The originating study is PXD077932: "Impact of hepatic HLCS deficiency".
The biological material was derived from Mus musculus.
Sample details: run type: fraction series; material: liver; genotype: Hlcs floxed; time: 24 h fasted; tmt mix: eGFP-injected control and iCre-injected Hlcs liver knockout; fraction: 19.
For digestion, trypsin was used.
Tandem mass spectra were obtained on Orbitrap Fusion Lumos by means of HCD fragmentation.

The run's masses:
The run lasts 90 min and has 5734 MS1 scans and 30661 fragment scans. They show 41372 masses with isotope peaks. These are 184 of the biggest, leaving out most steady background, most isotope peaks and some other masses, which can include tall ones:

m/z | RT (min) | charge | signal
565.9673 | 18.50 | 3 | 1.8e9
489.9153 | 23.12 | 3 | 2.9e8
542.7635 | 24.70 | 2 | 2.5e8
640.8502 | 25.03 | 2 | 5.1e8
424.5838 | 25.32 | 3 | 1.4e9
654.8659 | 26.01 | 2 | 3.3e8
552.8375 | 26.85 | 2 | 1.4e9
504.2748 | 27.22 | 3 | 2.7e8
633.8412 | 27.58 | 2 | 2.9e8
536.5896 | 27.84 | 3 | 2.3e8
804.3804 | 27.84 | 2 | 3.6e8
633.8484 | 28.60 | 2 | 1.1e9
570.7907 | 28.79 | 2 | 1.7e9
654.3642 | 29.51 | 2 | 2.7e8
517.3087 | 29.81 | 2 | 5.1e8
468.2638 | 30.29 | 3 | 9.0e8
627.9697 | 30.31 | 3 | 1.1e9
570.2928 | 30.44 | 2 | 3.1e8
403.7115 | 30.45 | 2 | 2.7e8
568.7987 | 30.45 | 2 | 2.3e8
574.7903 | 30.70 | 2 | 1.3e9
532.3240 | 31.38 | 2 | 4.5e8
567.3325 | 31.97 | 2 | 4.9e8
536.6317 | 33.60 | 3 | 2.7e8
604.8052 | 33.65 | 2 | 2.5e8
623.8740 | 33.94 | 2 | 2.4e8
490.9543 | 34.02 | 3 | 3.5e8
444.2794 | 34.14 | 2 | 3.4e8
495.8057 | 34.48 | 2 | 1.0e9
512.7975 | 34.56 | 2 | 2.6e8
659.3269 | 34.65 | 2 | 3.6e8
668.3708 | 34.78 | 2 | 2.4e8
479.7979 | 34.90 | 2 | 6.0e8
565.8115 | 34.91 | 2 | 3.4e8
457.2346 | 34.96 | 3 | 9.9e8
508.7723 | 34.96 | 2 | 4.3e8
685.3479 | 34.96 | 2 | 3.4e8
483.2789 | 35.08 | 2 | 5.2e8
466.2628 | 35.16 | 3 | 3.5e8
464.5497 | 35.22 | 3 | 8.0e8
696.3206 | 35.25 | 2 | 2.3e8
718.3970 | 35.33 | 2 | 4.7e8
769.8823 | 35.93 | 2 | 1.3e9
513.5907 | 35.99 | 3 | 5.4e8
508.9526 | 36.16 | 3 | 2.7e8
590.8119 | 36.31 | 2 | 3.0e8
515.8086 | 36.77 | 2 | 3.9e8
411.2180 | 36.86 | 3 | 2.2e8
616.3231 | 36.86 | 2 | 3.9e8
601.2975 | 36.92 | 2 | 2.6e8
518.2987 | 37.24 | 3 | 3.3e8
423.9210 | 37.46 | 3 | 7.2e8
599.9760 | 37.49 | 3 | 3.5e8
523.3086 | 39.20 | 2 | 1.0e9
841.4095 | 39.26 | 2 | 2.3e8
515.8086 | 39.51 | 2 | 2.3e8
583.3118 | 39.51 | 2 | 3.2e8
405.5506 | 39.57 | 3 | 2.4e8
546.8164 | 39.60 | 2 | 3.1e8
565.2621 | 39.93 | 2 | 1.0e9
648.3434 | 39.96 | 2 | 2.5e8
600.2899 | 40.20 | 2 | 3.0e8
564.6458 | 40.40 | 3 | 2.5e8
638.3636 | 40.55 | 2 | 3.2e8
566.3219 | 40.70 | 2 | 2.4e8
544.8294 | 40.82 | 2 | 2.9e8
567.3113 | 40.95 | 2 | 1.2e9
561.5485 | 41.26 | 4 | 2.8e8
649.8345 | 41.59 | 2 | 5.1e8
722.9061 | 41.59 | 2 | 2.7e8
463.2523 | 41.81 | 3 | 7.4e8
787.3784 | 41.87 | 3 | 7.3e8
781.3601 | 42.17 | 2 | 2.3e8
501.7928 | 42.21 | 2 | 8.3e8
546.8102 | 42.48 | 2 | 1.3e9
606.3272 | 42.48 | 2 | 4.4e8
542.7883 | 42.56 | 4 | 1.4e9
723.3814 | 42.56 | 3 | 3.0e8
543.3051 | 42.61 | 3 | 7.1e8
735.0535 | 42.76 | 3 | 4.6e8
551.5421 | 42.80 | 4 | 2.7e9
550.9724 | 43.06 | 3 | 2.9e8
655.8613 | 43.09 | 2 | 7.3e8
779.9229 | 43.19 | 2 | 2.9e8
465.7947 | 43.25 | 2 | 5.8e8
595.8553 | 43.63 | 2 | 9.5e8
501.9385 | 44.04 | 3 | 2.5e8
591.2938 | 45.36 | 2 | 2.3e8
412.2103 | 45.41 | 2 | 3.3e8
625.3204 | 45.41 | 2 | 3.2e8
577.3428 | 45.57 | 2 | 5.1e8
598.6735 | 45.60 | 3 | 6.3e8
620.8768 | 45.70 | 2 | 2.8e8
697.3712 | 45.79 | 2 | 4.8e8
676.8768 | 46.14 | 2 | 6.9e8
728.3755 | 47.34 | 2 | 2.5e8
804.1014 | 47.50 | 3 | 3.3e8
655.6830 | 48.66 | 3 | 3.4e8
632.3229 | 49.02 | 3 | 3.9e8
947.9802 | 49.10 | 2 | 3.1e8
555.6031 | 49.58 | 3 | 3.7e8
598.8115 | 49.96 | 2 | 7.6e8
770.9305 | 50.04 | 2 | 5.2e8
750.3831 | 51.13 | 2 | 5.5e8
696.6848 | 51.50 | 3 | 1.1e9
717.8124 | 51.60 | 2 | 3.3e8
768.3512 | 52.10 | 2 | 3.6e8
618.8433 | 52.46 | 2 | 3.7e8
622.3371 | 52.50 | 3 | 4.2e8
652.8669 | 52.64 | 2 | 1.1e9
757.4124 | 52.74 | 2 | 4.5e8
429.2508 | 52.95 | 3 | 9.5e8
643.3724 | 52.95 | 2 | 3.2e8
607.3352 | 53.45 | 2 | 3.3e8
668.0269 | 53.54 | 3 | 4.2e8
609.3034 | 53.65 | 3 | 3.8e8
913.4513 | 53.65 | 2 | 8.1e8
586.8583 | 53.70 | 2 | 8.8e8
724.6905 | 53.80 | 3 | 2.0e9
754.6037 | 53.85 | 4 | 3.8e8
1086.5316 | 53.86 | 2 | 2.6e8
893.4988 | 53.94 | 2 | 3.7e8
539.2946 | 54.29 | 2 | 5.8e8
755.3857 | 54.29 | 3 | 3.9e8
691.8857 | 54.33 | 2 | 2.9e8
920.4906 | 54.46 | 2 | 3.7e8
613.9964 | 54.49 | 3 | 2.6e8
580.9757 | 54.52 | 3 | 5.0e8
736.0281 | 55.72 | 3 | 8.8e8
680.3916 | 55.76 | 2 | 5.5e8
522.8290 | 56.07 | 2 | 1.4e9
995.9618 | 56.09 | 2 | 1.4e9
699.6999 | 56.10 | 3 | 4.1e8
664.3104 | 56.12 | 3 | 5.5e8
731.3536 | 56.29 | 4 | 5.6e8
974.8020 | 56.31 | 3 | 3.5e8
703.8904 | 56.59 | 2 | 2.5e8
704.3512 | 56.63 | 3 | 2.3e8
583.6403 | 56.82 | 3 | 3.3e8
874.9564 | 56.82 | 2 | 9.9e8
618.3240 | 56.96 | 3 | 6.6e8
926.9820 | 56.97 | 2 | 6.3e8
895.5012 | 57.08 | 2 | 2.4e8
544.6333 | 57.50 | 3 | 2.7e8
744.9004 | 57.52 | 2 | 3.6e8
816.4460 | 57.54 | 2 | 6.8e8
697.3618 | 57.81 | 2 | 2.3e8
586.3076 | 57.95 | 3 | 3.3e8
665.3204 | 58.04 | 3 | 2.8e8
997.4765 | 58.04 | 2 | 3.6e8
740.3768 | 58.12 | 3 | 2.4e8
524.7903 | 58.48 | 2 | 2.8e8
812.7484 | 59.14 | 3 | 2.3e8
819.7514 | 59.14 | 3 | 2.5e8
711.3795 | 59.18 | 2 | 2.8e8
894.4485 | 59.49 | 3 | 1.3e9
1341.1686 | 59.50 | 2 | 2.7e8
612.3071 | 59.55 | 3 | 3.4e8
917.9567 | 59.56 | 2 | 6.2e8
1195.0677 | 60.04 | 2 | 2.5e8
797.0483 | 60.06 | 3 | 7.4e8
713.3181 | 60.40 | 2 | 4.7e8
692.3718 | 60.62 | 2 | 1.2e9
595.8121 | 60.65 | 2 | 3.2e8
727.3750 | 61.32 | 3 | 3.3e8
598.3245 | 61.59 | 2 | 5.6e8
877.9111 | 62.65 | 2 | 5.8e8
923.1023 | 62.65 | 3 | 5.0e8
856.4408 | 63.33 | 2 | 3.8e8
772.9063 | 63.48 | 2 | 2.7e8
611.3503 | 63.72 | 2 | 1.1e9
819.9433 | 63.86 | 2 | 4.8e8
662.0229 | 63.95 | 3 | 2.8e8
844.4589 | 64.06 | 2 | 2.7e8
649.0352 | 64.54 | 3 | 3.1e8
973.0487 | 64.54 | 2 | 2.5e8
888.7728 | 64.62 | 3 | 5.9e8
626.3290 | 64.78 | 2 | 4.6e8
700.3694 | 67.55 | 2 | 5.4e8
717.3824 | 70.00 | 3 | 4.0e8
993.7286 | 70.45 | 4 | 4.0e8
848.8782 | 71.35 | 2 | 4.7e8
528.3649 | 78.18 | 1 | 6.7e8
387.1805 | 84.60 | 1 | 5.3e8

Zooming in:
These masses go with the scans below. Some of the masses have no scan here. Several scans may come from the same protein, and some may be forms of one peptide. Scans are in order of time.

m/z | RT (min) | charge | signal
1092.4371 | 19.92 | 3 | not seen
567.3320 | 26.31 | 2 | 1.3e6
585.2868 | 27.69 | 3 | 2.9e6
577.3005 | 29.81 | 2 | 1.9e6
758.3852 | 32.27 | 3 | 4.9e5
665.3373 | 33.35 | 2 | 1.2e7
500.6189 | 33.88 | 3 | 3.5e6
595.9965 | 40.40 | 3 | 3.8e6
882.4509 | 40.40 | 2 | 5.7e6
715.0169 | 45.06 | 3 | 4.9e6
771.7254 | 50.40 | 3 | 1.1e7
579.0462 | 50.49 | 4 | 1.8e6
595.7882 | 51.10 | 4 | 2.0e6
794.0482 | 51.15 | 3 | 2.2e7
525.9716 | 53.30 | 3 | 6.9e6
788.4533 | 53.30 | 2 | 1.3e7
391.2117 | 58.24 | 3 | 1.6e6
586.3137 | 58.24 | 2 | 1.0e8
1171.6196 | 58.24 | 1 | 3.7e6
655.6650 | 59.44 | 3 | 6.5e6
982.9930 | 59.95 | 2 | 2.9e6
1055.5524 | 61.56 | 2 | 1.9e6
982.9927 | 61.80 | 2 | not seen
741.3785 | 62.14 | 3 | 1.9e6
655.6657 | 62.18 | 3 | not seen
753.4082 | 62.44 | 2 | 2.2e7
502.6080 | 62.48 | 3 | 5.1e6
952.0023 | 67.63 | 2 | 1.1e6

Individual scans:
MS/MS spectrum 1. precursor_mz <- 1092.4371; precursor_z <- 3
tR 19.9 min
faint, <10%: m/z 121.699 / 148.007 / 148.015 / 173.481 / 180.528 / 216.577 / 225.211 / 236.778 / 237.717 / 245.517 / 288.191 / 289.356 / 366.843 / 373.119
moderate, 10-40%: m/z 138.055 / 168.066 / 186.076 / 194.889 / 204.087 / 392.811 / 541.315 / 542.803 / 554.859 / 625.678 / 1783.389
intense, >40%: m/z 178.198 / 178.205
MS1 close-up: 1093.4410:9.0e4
Sequence: no confident match

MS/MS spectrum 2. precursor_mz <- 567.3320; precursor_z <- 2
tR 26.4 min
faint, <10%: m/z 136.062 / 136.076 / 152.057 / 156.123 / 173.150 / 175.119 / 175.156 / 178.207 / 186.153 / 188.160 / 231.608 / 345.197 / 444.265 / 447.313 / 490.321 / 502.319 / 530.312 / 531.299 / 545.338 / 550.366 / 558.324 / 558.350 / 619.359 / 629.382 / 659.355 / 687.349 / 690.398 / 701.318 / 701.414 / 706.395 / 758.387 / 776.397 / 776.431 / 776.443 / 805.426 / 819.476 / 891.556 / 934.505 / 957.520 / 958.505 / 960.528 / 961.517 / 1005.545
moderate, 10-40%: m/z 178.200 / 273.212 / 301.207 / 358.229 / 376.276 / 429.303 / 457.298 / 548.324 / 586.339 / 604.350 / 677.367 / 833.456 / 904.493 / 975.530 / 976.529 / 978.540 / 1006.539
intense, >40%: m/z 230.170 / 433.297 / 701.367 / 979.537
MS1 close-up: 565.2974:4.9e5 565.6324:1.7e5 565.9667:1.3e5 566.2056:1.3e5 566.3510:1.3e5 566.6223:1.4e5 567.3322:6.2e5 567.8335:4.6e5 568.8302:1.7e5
Sequence: [TMT6plex]-GGLEDGK[TMT6plex]
Conf.: 75%
Fragment assignments:
y1: 376.276
y2: 433.297
y3: 548.324
y4: 677.367
b3: 457.298
b4: 586.339
b5: 701.367
b6: 758.387
y3-H2O: 530.312
y3-NH3: 531.299
y4-H2O: 659.355
a3: 429.303
parent-H2O 2+: 558.324
tag ion: 230.170

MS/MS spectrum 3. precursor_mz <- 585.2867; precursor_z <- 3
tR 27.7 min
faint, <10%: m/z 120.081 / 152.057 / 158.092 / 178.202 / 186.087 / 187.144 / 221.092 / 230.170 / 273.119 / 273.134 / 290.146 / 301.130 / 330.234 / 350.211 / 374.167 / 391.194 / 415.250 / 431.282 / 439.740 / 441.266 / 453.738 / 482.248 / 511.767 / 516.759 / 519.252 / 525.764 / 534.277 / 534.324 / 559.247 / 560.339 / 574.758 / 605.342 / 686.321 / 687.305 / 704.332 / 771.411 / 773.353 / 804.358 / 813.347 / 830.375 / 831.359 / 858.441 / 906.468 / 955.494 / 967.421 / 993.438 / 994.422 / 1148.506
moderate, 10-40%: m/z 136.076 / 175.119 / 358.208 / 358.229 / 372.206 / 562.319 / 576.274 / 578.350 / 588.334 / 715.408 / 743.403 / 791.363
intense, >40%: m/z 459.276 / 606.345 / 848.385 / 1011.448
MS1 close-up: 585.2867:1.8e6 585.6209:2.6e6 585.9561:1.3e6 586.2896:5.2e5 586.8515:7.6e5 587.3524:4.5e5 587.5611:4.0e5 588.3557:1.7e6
Sequence: [TMT6plex]-QTFHYGSQGQTDR
Conf.: 99%
Fragment assignments:
y1: 175.119
y2: 290.146
y3: 391.194
y4: 519.252
y5: 576.274
y6: 704.332
y7: 791.363
y8: 848.385
y9: 1011.448
y10: 1148.506
y10 2+: 574.758
b1: 358.229
b2: 459.276
b3: 606.345
b4: 743.403
b4 2+: 372.206
b5: 906.468
b5 2+: 453.738
b6 2+: 482.248
b7 2+: 525.764
y1-NH3: 158.092
y2-NH3: 273.119
y3-NH3: 374.167
y5-NH3: 559.247
y6-H2O: 686.321
y6-NH3: 687.305
y7-H2O: 773.353
y8-H2O: 830.375
y8-NH3: 831.359
y9-H2O: 993.438
y9-NH3: 994.422
b2-H2O: 441.266
b3-H2O: 588.334
b7-H2O 2+: 516.759
a1: 330.234
a2: 431.282
a3: 578.350
a4: 715.408
QG internal: 186.087
YG internal: 221.092
HY-CO internal: 273.134
HY internal: 301.130
imm F: 120.081
imm Y: 136.076
tag ion: 230.170

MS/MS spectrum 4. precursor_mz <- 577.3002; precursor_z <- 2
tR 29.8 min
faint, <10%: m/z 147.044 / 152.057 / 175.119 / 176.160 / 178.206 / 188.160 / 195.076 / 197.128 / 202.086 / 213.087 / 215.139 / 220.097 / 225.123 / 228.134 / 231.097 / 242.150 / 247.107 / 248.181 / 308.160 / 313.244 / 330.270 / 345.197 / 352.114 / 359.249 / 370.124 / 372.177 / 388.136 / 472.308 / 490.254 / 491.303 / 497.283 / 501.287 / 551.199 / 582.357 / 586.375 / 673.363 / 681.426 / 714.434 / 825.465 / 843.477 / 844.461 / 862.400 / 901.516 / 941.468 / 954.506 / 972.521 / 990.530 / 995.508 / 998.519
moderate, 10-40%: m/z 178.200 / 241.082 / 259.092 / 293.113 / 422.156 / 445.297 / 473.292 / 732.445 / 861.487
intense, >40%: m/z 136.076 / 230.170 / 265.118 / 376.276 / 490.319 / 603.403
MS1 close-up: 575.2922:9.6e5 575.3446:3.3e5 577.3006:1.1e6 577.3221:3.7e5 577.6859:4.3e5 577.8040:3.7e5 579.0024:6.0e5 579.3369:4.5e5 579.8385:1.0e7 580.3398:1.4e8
Sequence: YEEEINK[TMT6plex]
Conf.: 99%
Fragment assignments:
y1: 376.276
y2: 490.319
y3: 603.403
y4: 732.445
y5: 861.487
y6: 990.530
b2: 293.113
b3: 422.156
b4: 551.199
y1-NH3: 359.249
y2-H2O: 472.308
y2-NH3: 473.292
y3-NH3: 586.375
y4-H2O: 714.434
y5-H2O: 843.477
y5-NH3: 844.461
y6-H2O: 972.521
a2: 265.118
IN internal: 228.134
EE-CO internal: 231.097
EE-H2O internal: 241.082
EE internal: 259.092
EEE-H2O internal: 370.124
EEI internal: 372.177
EEE internal: 388.136
imm Y: 136.076
tag ion: 230.170

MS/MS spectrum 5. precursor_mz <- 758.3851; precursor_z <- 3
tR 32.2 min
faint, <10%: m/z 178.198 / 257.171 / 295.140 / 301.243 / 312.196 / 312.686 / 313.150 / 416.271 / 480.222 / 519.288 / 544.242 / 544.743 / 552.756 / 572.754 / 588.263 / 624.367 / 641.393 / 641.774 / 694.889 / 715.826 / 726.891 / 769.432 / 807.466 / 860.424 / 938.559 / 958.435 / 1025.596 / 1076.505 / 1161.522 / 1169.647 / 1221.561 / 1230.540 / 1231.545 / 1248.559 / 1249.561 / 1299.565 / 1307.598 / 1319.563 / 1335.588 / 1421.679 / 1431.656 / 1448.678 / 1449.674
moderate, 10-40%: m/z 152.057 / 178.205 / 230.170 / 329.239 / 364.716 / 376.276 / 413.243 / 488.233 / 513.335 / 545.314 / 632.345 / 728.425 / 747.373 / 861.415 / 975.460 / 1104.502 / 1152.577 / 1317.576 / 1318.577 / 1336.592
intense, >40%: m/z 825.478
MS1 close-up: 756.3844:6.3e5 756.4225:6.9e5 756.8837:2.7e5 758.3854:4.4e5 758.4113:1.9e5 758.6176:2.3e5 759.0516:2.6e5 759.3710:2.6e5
Sequence: [TMT6plex]-VSESDNNEGSSLPSQHK[TMT6plex]
Conf.: 99%
Fragment assignments:
y1: 376.276
y2: 513.335
y2 2+: 257.171
y3: 641.393
y4: 728.425
y4 2+: 364.716
y5: 825.478
y5 2+: 413.243
y6: 938.559
y7: 1025.596
y9: 1169.647
b1: 329.239
b2: 416.271
b3: 545.314
b4: 632.345
b5: 747.373
b6: 861.415
b7: 975.460
b8: 1104.502
b9: 1161.522
b10: 1248.559
b11: 1335.588
b12: 1448.678
y3-NH3: 624.367
y3-NH3 2+: 312.686
y5-H2O: 807.466
b7-NH3: 958.435
b10-H2O: 1230.540
b11-H2O: 1317.576
b12-NH3: 1431.656
a1: 301.243
a8: 1076.505
a11: 1307.598
PSQ-H2O internal: 295.140
PSQ internal: 313.150
tag ion: 230.170
b10-H2O iso1: 1231.545
b10 iso1: 1249.561
b11 iso1: 1336.592
b12 iso1: 1449.674

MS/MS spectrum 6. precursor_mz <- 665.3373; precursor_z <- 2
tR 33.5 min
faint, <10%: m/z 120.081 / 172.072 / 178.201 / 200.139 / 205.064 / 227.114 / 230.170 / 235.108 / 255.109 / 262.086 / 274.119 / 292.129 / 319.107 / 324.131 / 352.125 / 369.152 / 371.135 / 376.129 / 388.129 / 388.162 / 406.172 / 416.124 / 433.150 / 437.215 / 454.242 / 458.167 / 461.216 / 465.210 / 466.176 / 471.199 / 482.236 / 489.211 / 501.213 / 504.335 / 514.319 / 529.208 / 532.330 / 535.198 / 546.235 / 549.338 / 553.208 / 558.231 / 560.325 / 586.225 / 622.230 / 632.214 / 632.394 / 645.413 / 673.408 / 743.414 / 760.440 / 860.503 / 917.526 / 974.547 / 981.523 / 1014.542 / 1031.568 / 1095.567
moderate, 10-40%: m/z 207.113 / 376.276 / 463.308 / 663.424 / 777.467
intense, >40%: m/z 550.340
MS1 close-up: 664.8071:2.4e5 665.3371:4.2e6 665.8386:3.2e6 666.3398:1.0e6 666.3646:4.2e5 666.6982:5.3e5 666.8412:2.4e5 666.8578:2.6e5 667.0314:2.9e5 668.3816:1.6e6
Sequence: SFGGGM[Oxidation]NLSSK[TMT6plex]
Conf.: 99%
Fragment assignments:
y1: 376.276
y2: 463.308
y3: 550.340
y4: 663.424
y5: 777.467
y7: 981.523
y9: 1095.567
b2: 235.108
b3: 292.129
b5: 406.172
b6: 553.208
y3-H2O: 532.330
y4-H2O: 645.413
y5-NH3: 760.440
y6-CH4SO: 860.503
y6-NH3 2+: 454.242
y7-CH4SO: 917.526
y8-CH4SO: 974.547
y9-CH4SO: 1031.568
b3-H2O: 274.119
b5-H2O: 388.162
b6-CH4SO: 489.211
b6-H2O: 535.198
a2: 207.113
GGG internal: 172.072
GM[Oxidation] internal: 205.064
M[Oxidation]N internal: 262.086
GM[Oxidation]N internal: 319.107
GGM[Oxidation]N internal: 376.129
imm F: 120.081
tag ion: 230.170

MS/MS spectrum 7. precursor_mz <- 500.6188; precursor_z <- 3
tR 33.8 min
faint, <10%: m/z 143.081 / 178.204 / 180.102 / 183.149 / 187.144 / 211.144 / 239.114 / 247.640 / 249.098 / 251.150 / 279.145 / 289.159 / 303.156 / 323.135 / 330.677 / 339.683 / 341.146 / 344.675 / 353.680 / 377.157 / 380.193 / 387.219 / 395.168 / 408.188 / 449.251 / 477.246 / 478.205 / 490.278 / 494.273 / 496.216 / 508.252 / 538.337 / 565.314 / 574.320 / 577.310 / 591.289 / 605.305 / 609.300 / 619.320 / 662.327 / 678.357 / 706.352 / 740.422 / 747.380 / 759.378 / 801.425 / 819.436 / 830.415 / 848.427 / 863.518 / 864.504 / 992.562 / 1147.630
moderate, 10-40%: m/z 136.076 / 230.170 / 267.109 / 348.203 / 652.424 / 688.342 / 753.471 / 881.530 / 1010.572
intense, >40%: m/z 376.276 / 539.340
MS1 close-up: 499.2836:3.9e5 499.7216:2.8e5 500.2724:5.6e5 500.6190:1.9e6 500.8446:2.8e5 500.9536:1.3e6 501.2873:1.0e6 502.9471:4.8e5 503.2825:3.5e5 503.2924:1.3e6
Sequence: AAPIHEQTLYK[TMT6plex]
Conf.: 99%
Fragment assignments:
y1: 376.276
y2: 539.340
y3: 652.424
y4: 753.471
y5: 881.530
y6: 1010.572
y7: 1147.630
y7 2+: 574.320
b2: 143.081
b5: 490.278
b6: 619.320
b7: 747.380
b8: 848.427
y5-H2O: 863.518
y5-NH3: 864.504
y6-H2O: 992.562
y7-H2O 2+: 565.314
b8-H2O: 830.415
PI-CO internal: 183.149
PI internal: 211.144
HE-CO internal: 239.114
HE-H2O internal: 249.098
IH internal: 251.150
HE internal: 267.109
PIH internal: 348.203
HEQ-H2O internal: 377.157
IHE internal: 380.193
HEQ internal: 395.168
PIHE internal: 477.246
HEQT internal: 496.216
IHEQ internal: 508.252
PIHEQ internal: 605.305
PIHEQT internal: 706.352
imm Y: 136.076
tag ion: 230.170

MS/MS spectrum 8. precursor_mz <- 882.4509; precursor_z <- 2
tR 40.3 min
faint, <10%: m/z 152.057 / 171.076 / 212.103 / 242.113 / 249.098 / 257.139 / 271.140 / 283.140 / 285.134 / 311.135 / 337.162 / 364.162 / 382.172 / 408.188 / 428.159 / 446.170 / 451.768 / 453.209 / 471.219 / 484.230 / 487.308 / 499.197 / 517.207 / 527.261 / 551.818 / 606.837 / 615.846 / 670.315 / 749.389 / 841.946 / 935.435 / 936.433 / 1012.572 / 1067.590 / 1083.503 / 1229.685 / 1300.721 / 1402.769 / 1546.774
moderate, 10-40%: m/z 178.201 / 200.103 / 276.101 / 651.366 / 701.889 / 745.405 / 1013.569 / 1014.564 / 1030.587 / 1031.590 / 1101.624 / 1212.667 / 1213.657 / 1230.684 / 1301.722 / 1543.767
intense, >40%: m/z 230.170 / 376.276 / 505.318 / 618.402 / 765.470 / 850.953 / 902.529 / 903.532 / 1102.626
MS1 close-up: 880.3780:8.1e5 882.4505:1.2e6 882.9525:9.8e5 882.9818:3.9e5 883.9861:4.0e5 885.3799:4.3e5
Sequence: AGM[Oxidation]STAQAQHFLEK[TMT6plex]
Conf.: 99%
Fragment assignments:
y1: 376.276
y2: 505.318
y3: 618.402
y4: 765.470
y5: 902.529
y6: 1030.587
y7: 1101.624
y8: 1229.685
y9: 1300.721
b3: 276.101
y2-H2O: 487.308
y6-H2O: 1012.572
y6-NH3: 1013.569
y8-NH3: 1212.667
y8-NH3 2+: 606.837
b3-CH4SO: 212.103
b5-H2O: 446.170
b6-CH4SO: 471.219
b6-H2O: 517.207
b8-CH4SO: 670.315
b10-CH4SO: 935.435
AQ internal: 200.103
HF-CO internal: 257.139
AQA internal: 271.140
HF internal: 285.134
AQH internal: 337.162
AQHF internal: 484.230
HFLE internal: 527.261
tag ion: 230.170
y5 iso1: 903.532
b10-CH4SO iso1: 936.433
y6-NH3 iso1: 1014.564

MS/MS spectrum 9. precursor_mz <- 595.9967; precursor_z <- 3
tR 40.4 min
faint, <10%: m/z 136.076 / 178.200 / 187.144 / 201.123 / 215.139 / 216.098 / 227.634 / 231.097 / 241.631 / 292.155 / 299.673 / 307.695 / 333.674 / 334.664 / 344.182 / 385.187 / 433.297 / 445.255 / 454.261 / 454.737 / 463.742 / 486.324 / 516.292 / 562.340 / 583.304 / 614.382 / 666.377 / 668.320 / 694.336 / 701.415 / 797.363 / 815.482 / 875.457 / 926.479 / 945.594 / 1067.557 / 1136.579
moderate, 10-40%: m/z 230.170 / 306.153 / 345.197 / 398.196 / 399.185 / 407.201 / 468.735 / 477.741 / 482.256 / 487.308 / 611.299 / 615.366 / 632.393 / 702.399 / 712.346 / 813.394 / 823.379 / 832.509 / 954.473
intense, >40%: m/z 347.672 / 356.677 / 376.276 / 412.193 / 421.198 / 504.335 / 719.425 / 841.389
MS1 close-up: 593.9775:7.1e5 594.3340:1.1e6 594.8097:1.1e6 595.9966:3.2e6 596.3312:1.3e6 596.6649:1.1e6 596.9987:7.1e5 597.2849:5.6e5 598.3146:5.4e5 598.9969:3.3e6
Sequence: [TMT6plex]-DHETELLSQQK[TMT6plex]
Conf.: 99%
Fragment assignments:
y1: 376.276
y2: 504.335
y3: 632.393
y4: 719.425
y5: 832.509
y6: 945.594
b1: 345.197
b2: 482.256
b2 2+: 241.631
b3: 611.299
b3 2+: 306.153
b4: 712.346
b4 2+: 356.677
b5: 841.389
b5 2+: 421.198
b6: 954.473
b6 2+: 477.741
b7: 1067.557
y2-H2O: 486.324
y2-NH3: 487.308
y3-H2O: 614.382
y3-NH3: 615.366
y4-H2O: 701.415
y4-NH3: 702.399
y5-NH3: 815.482
b4-H2O: 694.336
b4-H2O 2+: 347.672
b5-H2O: 823.379
b5-H2O 2+: 412.193
b6-H2O 2+: 468.735
b8-H2O: 1136.579
a2: 454.261
a3: 583.304
a5: 813.394
a6: 926.479
LS internal: 201.123
SQ internal: 216.098
ET internal: 231.097
TEL internal: 344.182
tag ion: 230.170

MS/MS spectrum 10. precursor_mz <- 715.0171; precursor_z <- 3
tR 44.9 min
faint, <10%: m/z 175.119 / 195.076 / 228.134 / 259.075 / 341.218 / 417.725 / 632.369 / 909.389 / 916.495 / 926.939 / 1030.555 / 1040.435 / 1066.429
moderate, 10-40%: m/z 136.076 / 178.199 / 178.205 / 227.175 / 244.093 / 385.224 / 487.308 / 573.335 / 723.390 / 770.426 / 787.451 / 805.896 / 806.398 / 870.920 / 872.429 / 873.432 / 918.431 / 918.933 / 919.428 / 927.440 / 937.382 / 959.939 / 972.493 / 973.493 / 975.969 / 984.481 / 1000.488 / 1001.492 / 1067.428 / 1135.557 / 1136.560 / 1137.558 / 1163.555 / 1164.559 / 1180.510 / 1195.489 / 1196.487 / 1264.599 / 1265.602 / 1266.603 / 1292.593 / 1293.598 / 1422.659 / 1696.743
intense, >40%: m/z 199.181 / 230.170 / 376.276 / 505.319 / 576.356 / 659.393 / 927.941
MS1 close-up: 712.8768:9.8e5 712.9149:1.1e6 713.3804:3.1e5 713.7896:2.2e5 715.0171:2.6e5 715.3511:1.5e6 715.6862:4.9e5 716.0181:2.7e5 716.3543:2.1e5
Sequence: ILNEMRDQYEQM[Oxidation]AEK[TMT6plex]
Conf.: 99%
Fragment assignments:
y1: 376.276
y2: 505.319
y3: 576.356
y4: 723.390
b2: 227.175
b3: 341.218
b7: 872.429
b8: 1000.488
b9: 1163.555
b10: 1292.593
y2-H2O: 487.308
y4-CH4SO: 659.393
y5-CH4SO: 787.451
y6-CH4SO: 916.495
a2: 199.181
a8: 972.493
a9: 1135.557
a10: 1264.599
imm Y: 136.076
tag ion: 230.170
b7 iso1: 873.432
a9 iso1: 1136.560
a9 iso2: 1137.558
b9 iso1: 1164.559

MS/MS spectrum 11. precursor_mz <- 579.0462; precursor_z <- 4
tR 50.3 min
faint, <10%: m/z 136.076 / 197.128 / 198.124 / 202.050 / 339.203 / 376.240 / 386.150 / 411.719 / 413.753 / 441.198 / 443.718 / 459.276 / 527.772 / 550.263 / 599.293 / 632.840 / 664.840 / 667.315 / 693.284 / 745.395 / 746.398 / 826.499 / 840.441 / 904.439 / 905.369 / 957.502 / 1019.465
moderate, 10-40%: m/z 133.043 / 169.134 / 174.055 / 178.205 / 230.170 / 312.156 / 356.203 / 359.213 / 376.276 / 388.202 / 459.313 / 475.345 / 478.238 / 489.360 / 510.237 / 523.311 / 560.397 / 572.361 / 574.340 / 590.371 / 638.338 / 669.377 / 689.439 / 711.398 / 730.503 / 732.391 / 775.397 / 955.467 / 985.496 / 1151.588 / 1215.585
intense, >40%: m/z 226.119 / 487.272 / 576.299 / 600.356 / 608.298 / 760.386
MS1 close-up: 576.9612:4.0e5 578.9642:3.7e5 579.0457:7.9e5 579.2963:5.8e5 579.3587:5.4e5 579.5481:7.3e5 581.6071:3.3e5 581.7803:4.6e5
Sequence: [TMT6plex]-EQIC[Carbamidomethyl]PQIPVDEHDM[Oxidation]K[TMT6plex]
Conf.: 99%
Fragment assignments:
y1: 376.276
y2: 523.311
y3: 638.338
y4: 775.397
y4 2+: 388.202
y5: 904.439
y6: 1019.465
y6 2+: 510.237
y8: 1215.585
y8 2+: 608.298
y9 2+: 664.840
b1: 359.213
b2: 487.272
b3: 600.356
b4: 760.386
b6: 985.496
y2-CH4SO: 459.313
y3-CH4SO: 574.340
y4-CH4SO: 711.398
y4-CH4SO 2+: 356.203
y5-CH4SO: 840.441
y5-H2O 2+: 443.718
y6-CH4SO: 955.467
y6-CH4SO 2+: 478.238
y8-CH4SO: 1151.588
y8-CH4SO 2+: 576.299
y8-H2O 2+: 599.293
y9-CH4SO 2+: 632.840
a2: 459.276
a3: 572.361
a4: 732.391
a6: 957.502
PV-CO internal: 169.134
PV internal: 197.128
PQ-CO internal: 198.124
PQ internal: 226.119
PVD internal: 312.156
PQI internal: 339.203
C[Carbamidomethyl]PQ internal: 386.150
PVDE internal: 441.198
PVDEHD internal: 693.284
imm C(cam): 133.043
tag ion: 230.170

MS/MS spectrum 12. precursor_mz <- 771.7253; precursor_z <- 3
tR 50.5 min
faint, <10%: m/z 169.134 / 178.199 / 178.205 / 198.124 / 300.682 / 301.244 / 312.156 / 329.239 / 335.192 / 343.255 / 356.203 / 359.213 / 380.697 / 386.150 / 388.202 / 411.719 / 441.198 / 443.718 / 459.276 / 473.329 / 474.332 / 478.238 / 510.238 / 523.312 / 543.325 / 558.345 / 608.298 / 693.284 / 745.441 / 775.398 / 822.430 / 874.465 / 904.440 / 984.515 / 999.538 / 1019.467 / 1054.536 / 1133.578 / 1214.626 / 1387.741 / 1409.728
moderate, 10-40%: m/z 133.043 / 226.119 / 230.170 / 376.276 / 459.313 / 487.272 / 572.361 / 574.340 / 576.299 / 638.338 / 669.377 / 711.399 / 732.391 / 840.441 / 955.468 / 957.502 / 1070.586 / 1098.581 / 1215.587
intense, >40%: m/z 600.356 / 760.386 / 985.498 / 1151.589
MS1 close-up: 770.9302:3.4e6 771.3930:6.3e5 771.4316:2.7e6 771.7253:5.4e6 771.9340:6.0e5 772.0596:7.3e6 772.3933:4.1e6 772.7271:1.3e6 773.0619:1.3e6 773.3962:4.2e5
Same neutral mass as scan 11, at another charge and at about the same time. Shared peaks include scan 11's y3, y4, y4 2+, y5, y6, y6 2+, y8 and y8 2+.
Sequence: [TMT6plex]-EQIC[Carbamidomethyl]PQIPVDEHDM[Oxidation]K[TMT6plex]
Conf.: 99%
Fragment assignments:
y1: 376.276
y2: 523.312
y3: 638.338
y4: 775.398
y4 2+: 388.202
y5: 904.440
y6: 1019.467
y6 2+: 510.238
y8: 1215.587
y8 2+: 608.298
b1: 359.213
b2: 487.272
b3: 600.356
b4: 760.386
b6: 985.498
b7: 1098.581
b10: 1409.728
y2-CH4SO: 459.313
y3-CH4SO: 574.340
y4-CH4SO: 711.399
y4-CH4SO 2+: 356.203
y5-CH4SO: 840.441
y5-H2O 2+: 443.718
y6-CH4SO: 955.468
y6-CH4SO 2+: 478.238
y7-CH4SO: 1054.536
y8-CH4SO: 1151.589
y8-CH4SO 2+: 576.299
a2: 459.276
a3: 572.361
a4: 732.391
a6: 957.502
a7: 1070.586
PQ-CO internal: 198.124
PQ internal: 226.119
PVD internal: 312.156
C[Carbamidomethyl]PQ internal: 386.150
PVDE internal: 441.198
PVDEHD internal: 693.284
imm C(cam): 133.043
tag ion: 230.170

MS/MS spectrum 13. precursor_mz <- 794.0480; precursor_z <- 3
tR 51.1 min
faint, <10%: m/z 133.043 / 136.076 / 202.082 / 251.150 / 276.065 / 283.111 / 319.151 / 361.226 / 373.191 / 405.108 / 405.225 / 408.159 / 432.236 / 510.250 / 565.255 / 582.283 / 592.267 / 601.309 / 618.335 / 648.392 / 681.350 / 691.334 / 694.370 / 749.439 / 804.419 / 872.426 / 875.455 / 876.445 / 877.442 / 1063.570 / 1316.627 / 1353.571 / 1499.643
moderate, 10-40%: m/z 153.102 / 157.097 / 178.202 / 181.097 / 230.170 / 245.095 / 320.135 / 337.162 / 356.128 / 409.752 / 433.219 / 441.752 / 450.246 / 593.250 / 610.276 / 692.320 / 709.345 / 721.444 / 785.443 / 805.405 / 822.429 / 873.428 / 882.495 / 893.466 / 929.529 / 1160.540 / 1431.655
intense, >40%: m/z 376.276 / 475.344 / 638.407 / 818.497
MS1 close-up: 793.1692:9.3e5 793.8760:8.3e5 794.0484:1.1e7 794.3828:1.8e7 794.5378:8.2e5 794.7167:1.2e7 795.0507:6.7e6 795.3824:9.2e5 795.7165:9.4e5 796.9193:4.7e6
Sequence: QAHLC[Carbamidomethyl]VLASNC[Carbamidomethyl]DEPM[Oxidation]YVK[TMT6plex]
Conf.: 99%
Fragment assignments:
y1: 376.276
y2: 475.344
y3: 638.407
y4: 785.443
y5: 882.495
y5 2+: 441.752
b3: 337.162
b4: 450.246
b5: 610.276
b6: 709.345
b7: 822.429
b8: 893.466
y4-CH4SO: 721.444
y5-CH4SO: 818.497
y5-CH4SO 2+: 409.752
b3-H2O: 319.151
b3-NH3: 320.135
b4-H2O: 432.236
b4-NH3: 433.219
b5-H2O: 592.267
b5-NH3: 593.250
b6-H2O: 691.334
b6-NH3: 692.320
b7-H2O: 804.419
b7-NH3: 805.405
b8-H2O: 875.455
b8-NH3: 876.445
a5: 582.283
a6: 681.350
SN internal: 202.082
PM[Oxidation] internal: 245.095
HL internal: 251.150
C[Carbamidomethyl]D internal: 276.065
LC[Carbamidomethyl]V internal: 373.191
C[Carbamidomethyl]DE internal: 405.108
PM[Oxidation]Y internal: 408.159
HLC[Carbamidomethyl]V internal: 510.250
imm C(cam): 133.043
imm Y: 136.076
tag ion: 230.170
b8-NH3 iso1: 877.442

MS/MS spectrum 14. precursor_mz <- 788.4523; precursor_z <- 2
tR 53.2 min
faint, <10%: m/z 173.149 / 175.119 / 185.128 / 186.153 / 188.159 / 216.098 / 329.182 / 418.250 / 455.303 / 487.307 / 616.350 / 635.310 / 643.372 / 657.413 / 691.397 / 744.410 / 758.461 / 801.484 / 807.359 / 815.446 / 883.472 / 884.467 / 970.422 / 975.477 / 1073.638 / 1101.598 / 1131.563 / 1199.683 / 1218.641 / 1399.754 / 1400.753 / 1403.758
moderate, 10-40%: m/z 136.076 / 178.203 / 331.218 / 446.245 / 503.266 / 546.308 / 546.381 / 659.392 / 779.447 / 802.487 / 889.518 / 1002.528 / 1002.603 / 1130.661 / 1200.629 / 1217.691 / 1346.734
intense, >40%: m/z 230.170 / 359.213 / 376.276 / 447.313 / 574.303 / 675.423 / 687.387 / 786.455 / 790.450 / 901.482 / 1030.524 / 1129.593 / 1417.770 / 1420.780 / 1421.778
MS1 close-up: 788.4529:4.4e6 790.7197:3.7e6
Sequence: [TMT6plex]-ESGALVDEVAK[TMT6plex]
Conf.: 99%
Fragment assignments:
y1: 376.276
y2: 447.313
y3: 546.381
y4: 675.423
y5: 790.450
y6: 889.518
y7: 1002.603
y8: 1073.638
y9: 1130.661
y10: 1217.691
b1: 359.213
b2: 446.245
b3: 503.266
b4: 574.303
b5: 687.387
b6: 786.455
b7: 901.482
b8: 1030.524
b9: 1129.593
b10: 1200.629
y4-H2O: 657.413
y10-H2O: 1199.683
b7-H2O: 883.472
a1: 331.218
a2: 418.250
a4: 546.308
a5: 659.392
a6: 758.461
a8: 1002.528
a9: 1101.598
parent-H2O 2+: 779.447
AL internal: 185.128
SGA internal: 216.098
SGAL internal: 329.182
tag ion: 230.170

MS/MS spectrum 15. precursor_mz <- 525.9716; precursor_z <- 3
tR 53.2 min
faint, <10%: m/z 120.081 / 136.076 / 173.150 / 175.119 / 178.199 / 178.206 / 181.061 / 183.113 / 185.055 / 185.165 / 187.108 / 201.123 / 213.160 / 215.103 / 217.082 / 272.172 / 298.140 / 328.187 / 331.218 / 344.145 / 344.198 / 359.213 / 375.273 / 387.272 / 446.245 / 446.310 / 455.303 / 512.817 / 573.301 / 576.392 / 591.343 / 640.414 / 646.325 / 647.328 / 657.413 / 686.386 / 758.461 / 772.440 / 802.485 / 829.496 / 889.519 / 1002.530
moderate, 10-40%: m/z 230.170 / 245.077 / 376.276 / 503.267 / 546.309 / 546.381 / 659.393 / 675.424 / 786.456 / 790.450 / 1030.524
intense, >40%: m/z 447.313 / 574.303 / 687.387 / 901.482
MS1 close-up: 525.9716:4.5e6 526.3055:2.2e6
The same neutral mass as scan 14, in a different charge state and at about the same time. Shared peaks include scan 14's b7, b8, y1, y2, y3, y4, y5 and y6.
Sequence: [TMT6plex]-ESGALVDEVAK[TMT6plex]
Conf.: 99%
Fragment assignments:
y1: 376.276
y2: 447.313
y3: 546.381
y4: 675.424
y5: 790.450
y6: 889.519
b1: 359.213
b2: 446.245
b3: 503.267
b4: 574.303
b5: 687.387
b6: 786.456
b7: 901.482
b8: 1030.524
y4-H2O: 657.413
y5-H2O: 772.440
a1: 331.218
a4: 546.309
a5: 659.393
a6: 758.461
a8: 1002.530
LV-CO internal: 185.165
VD-CO internal: 187.108
LV internal: 213.160
VD internal: 215.103
DE-CO internal: 217.082
DE internal: 245.077
LVD internal: 328.187
VDE internal: 344.145
tag ion: 230.170

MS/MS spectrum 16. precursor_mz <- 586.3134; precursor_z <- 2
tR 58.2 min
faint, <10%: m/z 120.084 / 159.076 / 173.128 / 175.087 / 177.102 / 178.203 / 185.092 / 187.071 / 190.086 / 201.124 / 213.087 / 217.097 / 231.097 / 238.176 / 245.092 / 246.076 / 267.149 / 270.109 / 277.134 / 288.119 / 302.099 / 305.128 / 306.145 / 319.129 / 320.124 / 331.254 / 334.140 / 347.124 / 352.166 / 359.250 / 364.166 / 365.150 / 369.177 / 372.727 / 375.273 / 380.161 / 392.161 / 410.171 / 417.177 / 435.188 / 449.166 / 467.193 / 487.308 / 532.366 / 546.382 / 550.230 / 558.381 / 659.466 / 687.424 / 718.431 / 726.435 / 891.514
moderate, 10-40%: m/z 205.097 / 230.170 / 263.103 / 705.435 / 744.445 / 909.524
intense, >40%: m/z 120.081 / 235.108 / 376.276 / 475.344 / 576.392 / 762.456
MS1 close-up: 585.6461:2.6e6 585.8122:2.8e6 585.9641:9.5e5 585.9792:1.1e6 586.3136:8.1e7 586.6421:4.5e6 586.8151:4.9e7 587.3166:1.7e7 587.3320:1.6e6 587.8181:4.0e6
Sequence: DFFGETVK[TMT6plex]
Conf.: 99%
Fragment assignments:
y1: 376.276
y2: 475.344
y3: 576.392
y4: 705.435
y5: 762.456
y6: 909.524
b2: 263.103
b3: 410.171
b4: 467.193
y1-NH3: 359.250
y3-H2O: 558.381
y4-H2O: 687.424
y5-H2O: 744.445
y5-H2O 2+: 372.727
y6-H2O: 891.514
b2-H2O: 245.092
b3-H2O: 392.161
a2: 235.108
GE-CO internal: 159.076
TV-CO internal: 173.128
FG-CO internal: 177.102
GE internal: 187.071
TV internal: 201.124
FG internal: 205.097
ET-H2O internal: 213.087
ET internal: 231.097
GET-H2O internal: 270.109
GET internal: 288.119
FGE internal: 334.140
FFG internal: 352.166
FGET internal: 435.188
imm F: 120.081
tag ion: 230.170

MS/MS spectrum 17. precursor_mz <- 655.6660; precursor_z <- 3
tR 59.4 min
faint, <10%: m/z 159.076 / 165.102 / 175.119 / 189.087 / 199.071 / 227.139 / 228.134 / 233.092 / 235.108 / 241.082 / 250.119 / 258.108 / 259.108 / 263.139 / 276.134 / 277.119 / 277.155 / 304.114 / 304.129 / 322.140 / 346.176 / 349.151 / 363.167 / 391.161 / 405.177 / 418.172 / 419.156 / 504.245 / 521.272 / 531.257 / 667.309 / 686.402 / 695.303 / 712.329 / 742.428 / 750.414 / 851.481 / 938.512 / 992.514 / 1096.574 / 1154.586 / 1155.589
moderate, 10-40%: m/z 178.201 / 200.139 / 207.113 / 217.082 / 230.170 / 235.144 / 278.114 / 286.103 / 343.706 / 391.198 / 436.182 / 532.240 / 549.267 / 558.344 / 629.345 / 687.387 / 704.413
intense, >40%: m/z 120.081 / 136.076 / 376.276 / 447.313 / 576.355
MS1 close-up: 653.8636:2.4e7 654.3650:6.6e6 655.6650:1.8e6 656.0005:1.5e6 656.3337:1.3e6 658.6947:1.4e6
Sequence: SAYNIYVSESFQEAK[TMT6plex]
Conf.: 99%
Fragment assignments:
y1: 376.276
y2: 447.313
y3: 576.355
y4: 704.413
y5: 851.481
y6: 938.512
y8: 1154.586
b2: 159.076
b3: 322.140
b4: 436.182
b5: 549.267
b6: 712.329
y3-H2O: 558.344
y4-H2O: 686.402
y4-NH3: 687.387
y4-H2O 2+: 343.706
b3-H2O: 304.129
b4-H2O: 418.172
b4-NH3: 419.156
b5-H2O: 531.257
b5-NH3: 532.240
b6-NH3: 695.303
a5: 521.272
SE-CO internal: 189.087
SE-H2O internal: 199.071
NI-CO internal: 200.139
AY-CO internal: 207.113
SE internal: 217.082
NI internal: 228.134
AY internal: 235.108
YV-CO internal: 235.144
YN-CO internal: 250.119
QE internal: 258.108
YV internal: 263.139
FQ internal: 276.134
IY internal: 277.155
YN internal: 278.114
SES-H2O internal: 286.103
SES internal: 304.114
AYN internal: 349.151
SFQ internal: 363.167
YNI internal: 391.198
FQE internal: 405.177
imm F: 120.081
imm Y: 136.076
tag ion: 230.170
y8 iso1: 1155.589

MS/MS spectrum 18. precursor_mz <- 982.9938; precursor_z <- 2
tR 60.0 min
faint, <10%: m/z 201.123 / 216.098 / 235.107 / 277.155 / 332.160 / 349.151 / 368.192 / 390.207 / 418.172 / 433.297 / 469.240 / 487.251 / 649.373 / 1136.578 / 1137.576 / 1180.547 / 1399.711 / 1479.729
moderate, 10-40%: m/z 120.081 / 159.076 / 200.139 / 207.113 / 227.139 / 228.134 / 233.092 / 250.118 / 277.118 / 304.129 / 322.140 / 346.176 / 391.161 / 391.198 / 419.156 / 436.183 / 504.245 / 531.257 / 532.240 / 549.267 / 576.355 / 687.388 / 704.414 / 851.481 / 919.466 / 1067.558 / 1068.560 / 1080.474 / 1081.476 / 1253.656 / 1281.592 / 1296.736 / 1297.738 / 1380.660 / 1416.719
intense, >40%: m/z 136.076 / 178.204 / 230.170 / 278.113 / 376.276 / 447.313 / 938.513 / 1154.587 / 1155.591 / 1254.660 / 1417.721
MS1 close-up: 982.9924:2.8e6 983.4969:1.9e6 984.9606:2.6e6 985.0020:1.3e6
The same neutral mass as scan 17, in a different charge state. The peaks in common include scan 17's b5, y1, y2, y3, y4, y5, y6 and y8.
Sequence: SAYNIYVSESFQEAK[TMT6plex]
Conf.: 99%
Fragment assignments:
y1: 376.276
y2: 447.313
y3: 576.355
y4: 704.414
y5: 851.481
y6: 938.513
y7: 1067.558
y8: 1154.587
y9: 1253.656
y10: 1416.719
b2: 159.076
b3: 322.140
b4: 436.183
b5: 549.267
y4-NH3: 687.388
y8-H2O: 1136.578
b3-H2O: 304.129
b4-H2O: 418.172
b4-NH3: 419.156
b5-H2O: 531.257
b5-NH3: 532.240
NI-CO internal: 200.139
AY-CO internal: 207.113
NI internal: 228.134
AY internal: 235.107
YN-CO internal: 250.118
IY internal: 277.155
YN internal: 278.113
AYN internal: 349.151
YNI internal: 391.198
imm F: 120.081
imm Y: 136.076
tag ion: 230.170
y8-H2O iso1: 1137.576
y8 iso1: 1155.591

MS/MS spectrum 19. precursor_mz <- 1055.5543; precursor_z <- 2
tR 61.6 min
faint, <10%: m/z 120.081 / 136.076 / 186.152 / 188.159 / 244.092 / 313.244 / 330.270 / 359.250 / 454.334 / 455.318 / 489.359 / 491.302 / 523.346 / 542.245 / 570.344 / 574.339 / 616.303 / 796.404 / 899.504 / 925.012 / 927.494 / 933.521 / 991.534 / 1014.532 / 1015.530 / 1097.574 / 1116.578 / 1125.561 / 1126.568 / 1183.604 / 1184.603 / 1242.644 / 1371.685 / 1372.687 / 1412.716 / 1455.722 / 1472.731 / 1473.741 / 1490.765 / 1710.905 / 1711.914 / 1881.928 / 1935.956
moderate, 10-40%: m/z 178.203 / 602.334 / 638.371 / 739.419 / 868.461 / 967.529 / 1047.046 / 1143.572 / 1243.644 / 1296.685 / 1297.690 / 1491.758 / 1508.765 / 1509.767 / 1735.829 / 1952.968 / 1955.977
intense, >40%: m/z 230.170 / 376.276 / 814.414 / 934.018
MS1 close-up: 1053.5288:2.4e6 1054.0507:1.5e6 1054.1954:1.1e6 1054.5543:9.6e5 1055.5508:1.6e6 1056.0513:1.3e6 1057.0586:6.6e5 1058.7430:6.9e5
Sequence: [Acetyl]-SDK[TMT6plex]PDLSEVETFDK[TMT6plex]
Conf.: 99%
Fragment assignments:
y1: 376.276
y2: 491.302
y3: 638.371
y4: 739.419
y5: 868.461
y6: 967.529
y8: 1183.604
y9: 1296.685
y11: 1508.765
y12 2+: 933.521
b3: 602.334
b5: 814.414
b6: 927.494
b7: 1014.532
b8: 1143.572
b9: 1242.644
b10: 1371.685
b11: 1472.731
y1-NH3: 359.250
y11-H2O: 1490.765
b5-H2O: 796.404
b8-H2O: 1125.561
a3: 574.339
a6: 899.504
parent-NH3 2+: 1047.046
K[TMT6plex]P internal: 455.318
PDLSE internal: 542.245
DK[TMT6plex]P internal: 570.344
imm F: 120.081
tag ion: 230.170
b7 iso1: 1015.530
b8-H2O iso1: 1126.568
y8 iso1: 1184.603
b10 iso1: 1372.687
b11 iso1: 1473.741

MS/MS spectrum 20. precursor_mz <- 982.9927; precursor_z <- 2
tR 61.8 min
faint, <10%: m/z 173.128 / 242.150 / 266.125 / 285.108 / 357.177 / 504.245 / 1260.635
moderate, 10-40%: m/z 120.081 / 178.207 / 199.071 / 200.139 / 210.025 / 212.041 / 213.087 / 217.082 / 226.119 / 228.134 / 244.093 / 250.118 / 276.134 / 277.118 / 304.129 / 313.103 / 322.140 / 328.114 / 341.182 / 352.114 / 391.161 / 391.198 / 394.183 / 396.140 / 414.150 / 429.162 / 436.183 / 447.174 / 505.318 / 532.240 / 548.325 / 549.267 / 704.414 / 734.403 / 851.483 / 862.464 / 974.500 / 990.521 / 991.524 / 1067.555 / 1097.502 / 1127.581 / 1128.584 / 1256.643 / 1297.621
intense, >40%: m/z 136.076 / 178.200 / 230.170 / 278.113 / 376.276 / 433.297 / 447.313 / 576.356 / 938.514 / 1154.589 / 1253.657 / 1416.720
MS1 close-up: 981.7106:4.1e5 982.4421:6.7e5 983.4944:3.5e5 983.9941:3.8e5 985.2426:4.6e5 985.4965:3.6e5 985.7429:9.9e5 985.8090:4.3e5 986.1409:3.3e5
Same precursor as scan 18, but 2 min later. The peaks in common include that scan's y3, y4, y5, y6, y7, y8, y9 and y10.
Sequence: SAYNIYVSESFQEAK[TMT6plex]
Conf.: 99%
Fragment assignments:
y1: 376.276
y2: 447.313
y3: 576.356
y4: 704.414
y5: 851.483
y6: 938.514
y7: 1067.555
y8: 1154.589
y9: 1253.657
y10: 1416.720
b3: 322.140
b4: 436.183
b5: 549.267
b3-H2O: 304.129
b5-NH3: 532.240
SE-H2O internal: 199.071
NI-CO internal: 200.139
SE internal: 217.082
NI internal: 228.134
YN-CO internal: 250.118
FQ internal: 276.134
YN internal: 278.113
YNI internal: 391.198
imm F: 120.081
imm Y: 136.076
tag ion: 230.170

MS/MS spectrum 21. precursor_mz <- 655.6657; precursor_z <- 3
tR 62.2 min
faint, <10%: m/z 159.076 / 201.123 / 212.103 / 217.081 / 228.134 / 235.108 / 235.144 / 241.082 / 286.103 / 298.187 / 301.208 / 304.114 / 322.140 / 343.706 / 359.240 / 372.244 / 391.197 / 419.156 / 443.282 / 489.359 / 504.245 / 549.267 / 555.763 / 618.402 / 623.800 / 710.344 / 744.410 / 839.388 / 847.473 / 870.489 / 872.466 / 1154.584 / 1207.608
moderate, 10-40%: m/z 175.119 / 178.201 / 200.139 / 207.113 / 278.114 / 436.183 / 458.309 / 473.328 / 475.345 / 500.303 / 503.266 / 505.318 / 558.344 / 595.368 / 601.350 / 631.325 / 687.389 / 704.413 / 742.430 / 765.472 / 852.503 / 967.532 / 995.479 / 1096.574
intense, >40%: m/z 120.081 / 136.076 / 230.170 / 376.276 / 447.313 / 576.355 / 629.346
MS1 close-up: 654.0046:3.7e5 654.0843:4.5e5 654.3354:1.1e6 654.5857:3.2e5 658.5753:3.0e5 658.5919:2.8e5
The same precursor as scan 17, but 3 min later. Shared peaks include that scan's b3, b4, b5, y1, y2, y3, y4 and y8.
Sequence: SAYNIYVSESFQEAK[TMT6plex]
Conf.: 99%
Fragment assignments:
y1: 376.276
y2: 447.313
y3: 576.355
y4: 704.413
y8: 1154.584
b2: 159.076
b3: 322.140
b4: 436.183
b5: 549.267
y3-H2O: 558.344
y4-NH3: 687.389
y4-H2O 2+: 343.706
b4-NH3: 419.156
SES-H2O internal: 286.103
SES internal: 304.114
YNI internal: 391.197
imm F: 120.081
imm Y: 136.076
tag ion: 230.170

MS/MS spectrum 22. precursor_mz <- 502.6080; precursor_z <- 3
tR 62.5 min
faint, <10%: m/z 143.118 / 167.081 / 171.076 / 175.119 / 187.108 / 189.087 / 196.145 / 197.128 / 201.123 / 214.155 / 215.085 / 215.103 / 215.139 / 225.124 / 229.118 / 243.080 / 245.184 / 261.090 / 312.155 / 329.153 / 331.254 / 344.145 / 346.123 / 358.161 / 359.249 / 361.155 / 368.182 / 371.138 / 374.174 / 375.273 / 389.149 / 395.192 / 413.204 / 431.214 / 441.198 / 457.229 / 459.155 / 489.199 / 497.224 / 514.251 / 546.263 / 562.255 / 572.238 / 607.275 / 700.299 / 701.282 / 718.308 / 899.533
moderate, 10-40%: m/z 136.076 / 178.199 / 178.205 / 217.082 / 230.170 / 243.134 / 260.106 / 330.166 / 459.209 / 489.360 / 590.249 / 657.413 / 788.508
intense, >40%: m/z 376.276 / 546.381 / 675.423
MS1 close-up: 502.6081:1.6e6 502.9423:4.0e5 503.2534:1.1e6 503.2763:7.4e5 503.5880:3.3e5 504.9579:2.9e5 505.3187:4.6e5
Sequence: TDLEMQIEGLK[TMT6plex]
Conf.: 99%
Fragment assignments:
y1: 376.276
y2: 489.360
y2 2+: 245.184
y3: 546.381
y4: 675.423
y5: 788.508
b2: 217.082
b3: 330.166
b4: 459.209
b5: 590.249
b6: 718.308
y1-NH3: 359.249
y4-H2O: 657.413
y6-NH3: 899.533
b3-H2O: 312.155
b4-H2O: 441.198
b5-H2O: 572.238
b6-H2O: 700.299
b6-NH3: 701.282
a2: 189.087
a4: 431.214
a5: 562.255
DL-CO internal: 201.123
LE-CO internal: 215.139
LE-H2O internal: 225.124
DL internal: 229.118
EM-H2O internal: 243.080
LE internal: 243.134
MQ internal: 260.106
EM internal: 261.090
DLE internal: 358.161
EMQ-H2O internal: 371.138
LEM internal: 374.174
EMQ internal: 389.149
DLEM internal: 489.199
tag ion: 230.170

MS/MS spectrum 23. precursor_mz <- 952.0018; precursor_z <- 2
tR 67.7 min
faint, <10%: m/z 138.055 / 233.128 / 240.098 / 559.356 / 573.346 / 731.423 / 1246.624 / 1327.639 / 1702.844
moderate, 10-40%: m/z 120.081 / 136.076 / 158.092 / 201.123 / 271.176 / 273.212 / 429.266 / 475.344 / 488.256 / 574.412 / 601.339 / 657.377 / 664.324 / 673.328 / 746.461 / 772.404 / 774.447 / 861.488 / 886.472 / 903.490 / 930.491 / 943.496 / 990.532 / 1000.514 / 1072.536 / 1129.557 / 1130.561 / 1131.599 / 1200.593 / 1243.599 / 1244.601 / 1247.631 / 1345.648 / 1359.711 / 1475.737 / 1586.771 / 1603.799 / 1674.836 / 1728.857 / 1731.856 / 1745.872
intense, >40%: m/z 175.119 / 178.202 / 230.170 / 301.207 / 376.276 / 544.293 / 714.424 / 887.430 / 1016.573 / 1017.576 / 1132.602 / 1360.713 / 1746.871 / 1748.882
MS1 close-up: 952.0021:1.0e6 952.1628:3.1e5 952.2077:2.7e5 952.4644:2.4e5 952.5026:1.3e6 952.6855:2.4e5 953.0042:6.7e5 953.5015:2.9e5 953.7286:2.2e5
Sequence: [TMT6plex]-AQDLDDLENTVATLR
Conf.: 99%
Fragment assignments:
y1: 175.119
y5: 559.356
y7: 774.447
y8: 903.490
y9: 1016.573
y10: 1131.599
y11: 1246.624
y12: 1359.711
b1: 301.207
b2: 429.266
b3: 544.293
b4: 657.377
b5: 772.404
b6: 887.430
b7: 1000.514
b8: 1129.557
b9: 1243.599
y1-NH3: 158.092
y2-NH3: 271.176
a1: 273.212
parent-NH3 2+: 943.496
tag ion: 230.170
y9 iso1: 1017.576
b8 iso1: 1130.561

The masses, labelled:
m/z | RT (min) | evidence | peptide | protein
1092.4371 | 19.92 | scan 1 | unassigned | -
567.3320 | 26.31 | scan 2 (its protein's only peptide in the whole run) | [TMT6plex]-GGLEDGK[TMT6plex] (uncertain) | Dlgap4, if the peptide is right (rests on one peptide)
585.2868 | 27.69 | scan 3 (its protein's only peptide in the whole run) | [TMT6plex]-QTFHYGSQGQTDR | Siae (rests on one peptide)
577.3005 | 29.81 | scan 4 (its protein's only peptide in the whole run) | YEEEINK[TMT6plex] | Krt73 (or a close relative), a contaminant (rests on one peptide)
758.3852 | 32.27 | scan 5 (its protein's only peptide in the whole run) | [TMT6plex]-VSESDNNEGSSLPSQHK[TMT6plex] | Fyb1 (rests on one peptide)
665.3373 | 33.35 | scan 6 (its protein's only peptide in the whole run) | SFGGGM[Oxidation]NLSSK[TMT6plex] | Pmpcb (rests on one peptide)
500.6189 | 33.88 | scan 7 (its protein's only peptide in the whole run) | AAPIHEQTLYK[TMT6plex] | Mrpl37 (rests on one peptide)
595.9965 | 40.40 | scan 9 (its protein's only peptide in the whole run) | [TMT6plex]-DHETELLSQQK[TMT6plex] | Complement C2 (B8JJN0) (rests on one peptide)
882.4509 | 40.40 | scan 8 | AGM[Oxidation]STAQAQHFLEK[TMT6plex] | Gstk1
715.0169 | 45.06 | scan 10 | ILNEMRDQYEQM[Oxidation]AEK[TMT6plex] | KRT16 of Homo sapiens (or a close relative), a contaminant
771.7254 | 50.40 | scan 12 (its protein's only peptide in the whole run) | [TMT6plex]-EQIC[Carbamidomethyl]PQIPVDEHDM[Oxidation]K[TMT6plex] | Mthfs (rests on one peptide)
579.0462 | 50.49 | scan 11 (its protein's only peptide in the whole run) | [TMT6plex]-EQIC[Carbamidomethyl]PQIPVDEHDM[Oxidation]K[TMT6plex] | Mthfs (rests on one peptide)
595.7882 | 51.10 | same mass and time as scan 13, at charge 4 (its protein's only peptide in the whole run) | QAHLC[Carbamidomethyl]VLASNC[Carbamidomethyl]DEPM[Oxidation]YVK[TMT6plex] | Rps12 (rests on one peptide)
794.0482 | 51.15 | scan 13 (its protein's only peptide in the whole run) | QAHLC[Carbamidomethyl]VLASNC[Carbamidomethyl]DEPM[Oxidation]YVK[TMT6plex] | Rps12 (rests on one peptide)
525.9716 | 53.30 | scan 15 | [TMT6plex]-ESGALVDEVAK[TMT6plex] | Metap2
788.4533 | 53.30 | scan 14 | [TMT6plex]-ESGALVDEVAK[TMT6plex] | Metap2
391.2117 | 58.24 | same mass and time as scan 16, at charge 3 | DFFGETVK[TMT6plex] | Gstk1
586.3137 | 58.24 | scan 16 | DFFGETVK[TMT6plex] | Gstk1
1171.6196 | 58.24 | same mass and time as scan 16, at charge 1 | DFFGETVK[TMT6plex] | Gstk1
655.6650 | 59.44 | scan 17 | SAYNIYVSESFQEAK[TMT6plex] | Tfam
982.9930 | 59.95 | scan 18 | SAYNIYVSESFQEAK[TMT6plex] | Tfam
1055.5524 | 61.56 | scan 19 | [Acetyl]-SDK[TMT6plex]PDLSEVETFDK[TMT6plex] | Tmsb15l
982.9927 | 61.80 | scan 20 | SAYNIYVSESFQEAK[TMT6plex] | Tfam
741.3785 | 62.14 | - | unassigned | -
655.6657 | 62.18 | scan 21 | SAYNIYVSESFQEAK[TMT6plex] | Tfam
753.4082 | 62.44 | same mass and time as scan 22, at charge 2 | TDLEMQIEGLK[TMT6plex] | KRT16 of Homo sapiens (or a close relative), a contaminant
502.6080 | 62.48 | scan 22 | TDLEMQIEGLK[TMT6plex] | KRT16 of Homo sapiens (or a close relative), a contaminant
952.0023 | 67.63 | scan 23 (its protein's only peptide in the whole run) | [TMT6plex]-AQDLDDLENTVATLR | Lztfl1 (rests on one peptide)

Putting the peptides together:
- Scans 8 and 16: 2 peptides of Glutathione S-transferase kappa 1 (Gstk1, Q9DCM2). These scans cover residues 86-93 and 145-158 of its 226 residues.
- Scans 10 and 22: 2 peptides of Keratin, type I cytoskeletal 16 (KRT16, P08779, Homo sapiens), a common contaminant. These scans cover residues 235-245 and 285-299 of its 473 residues.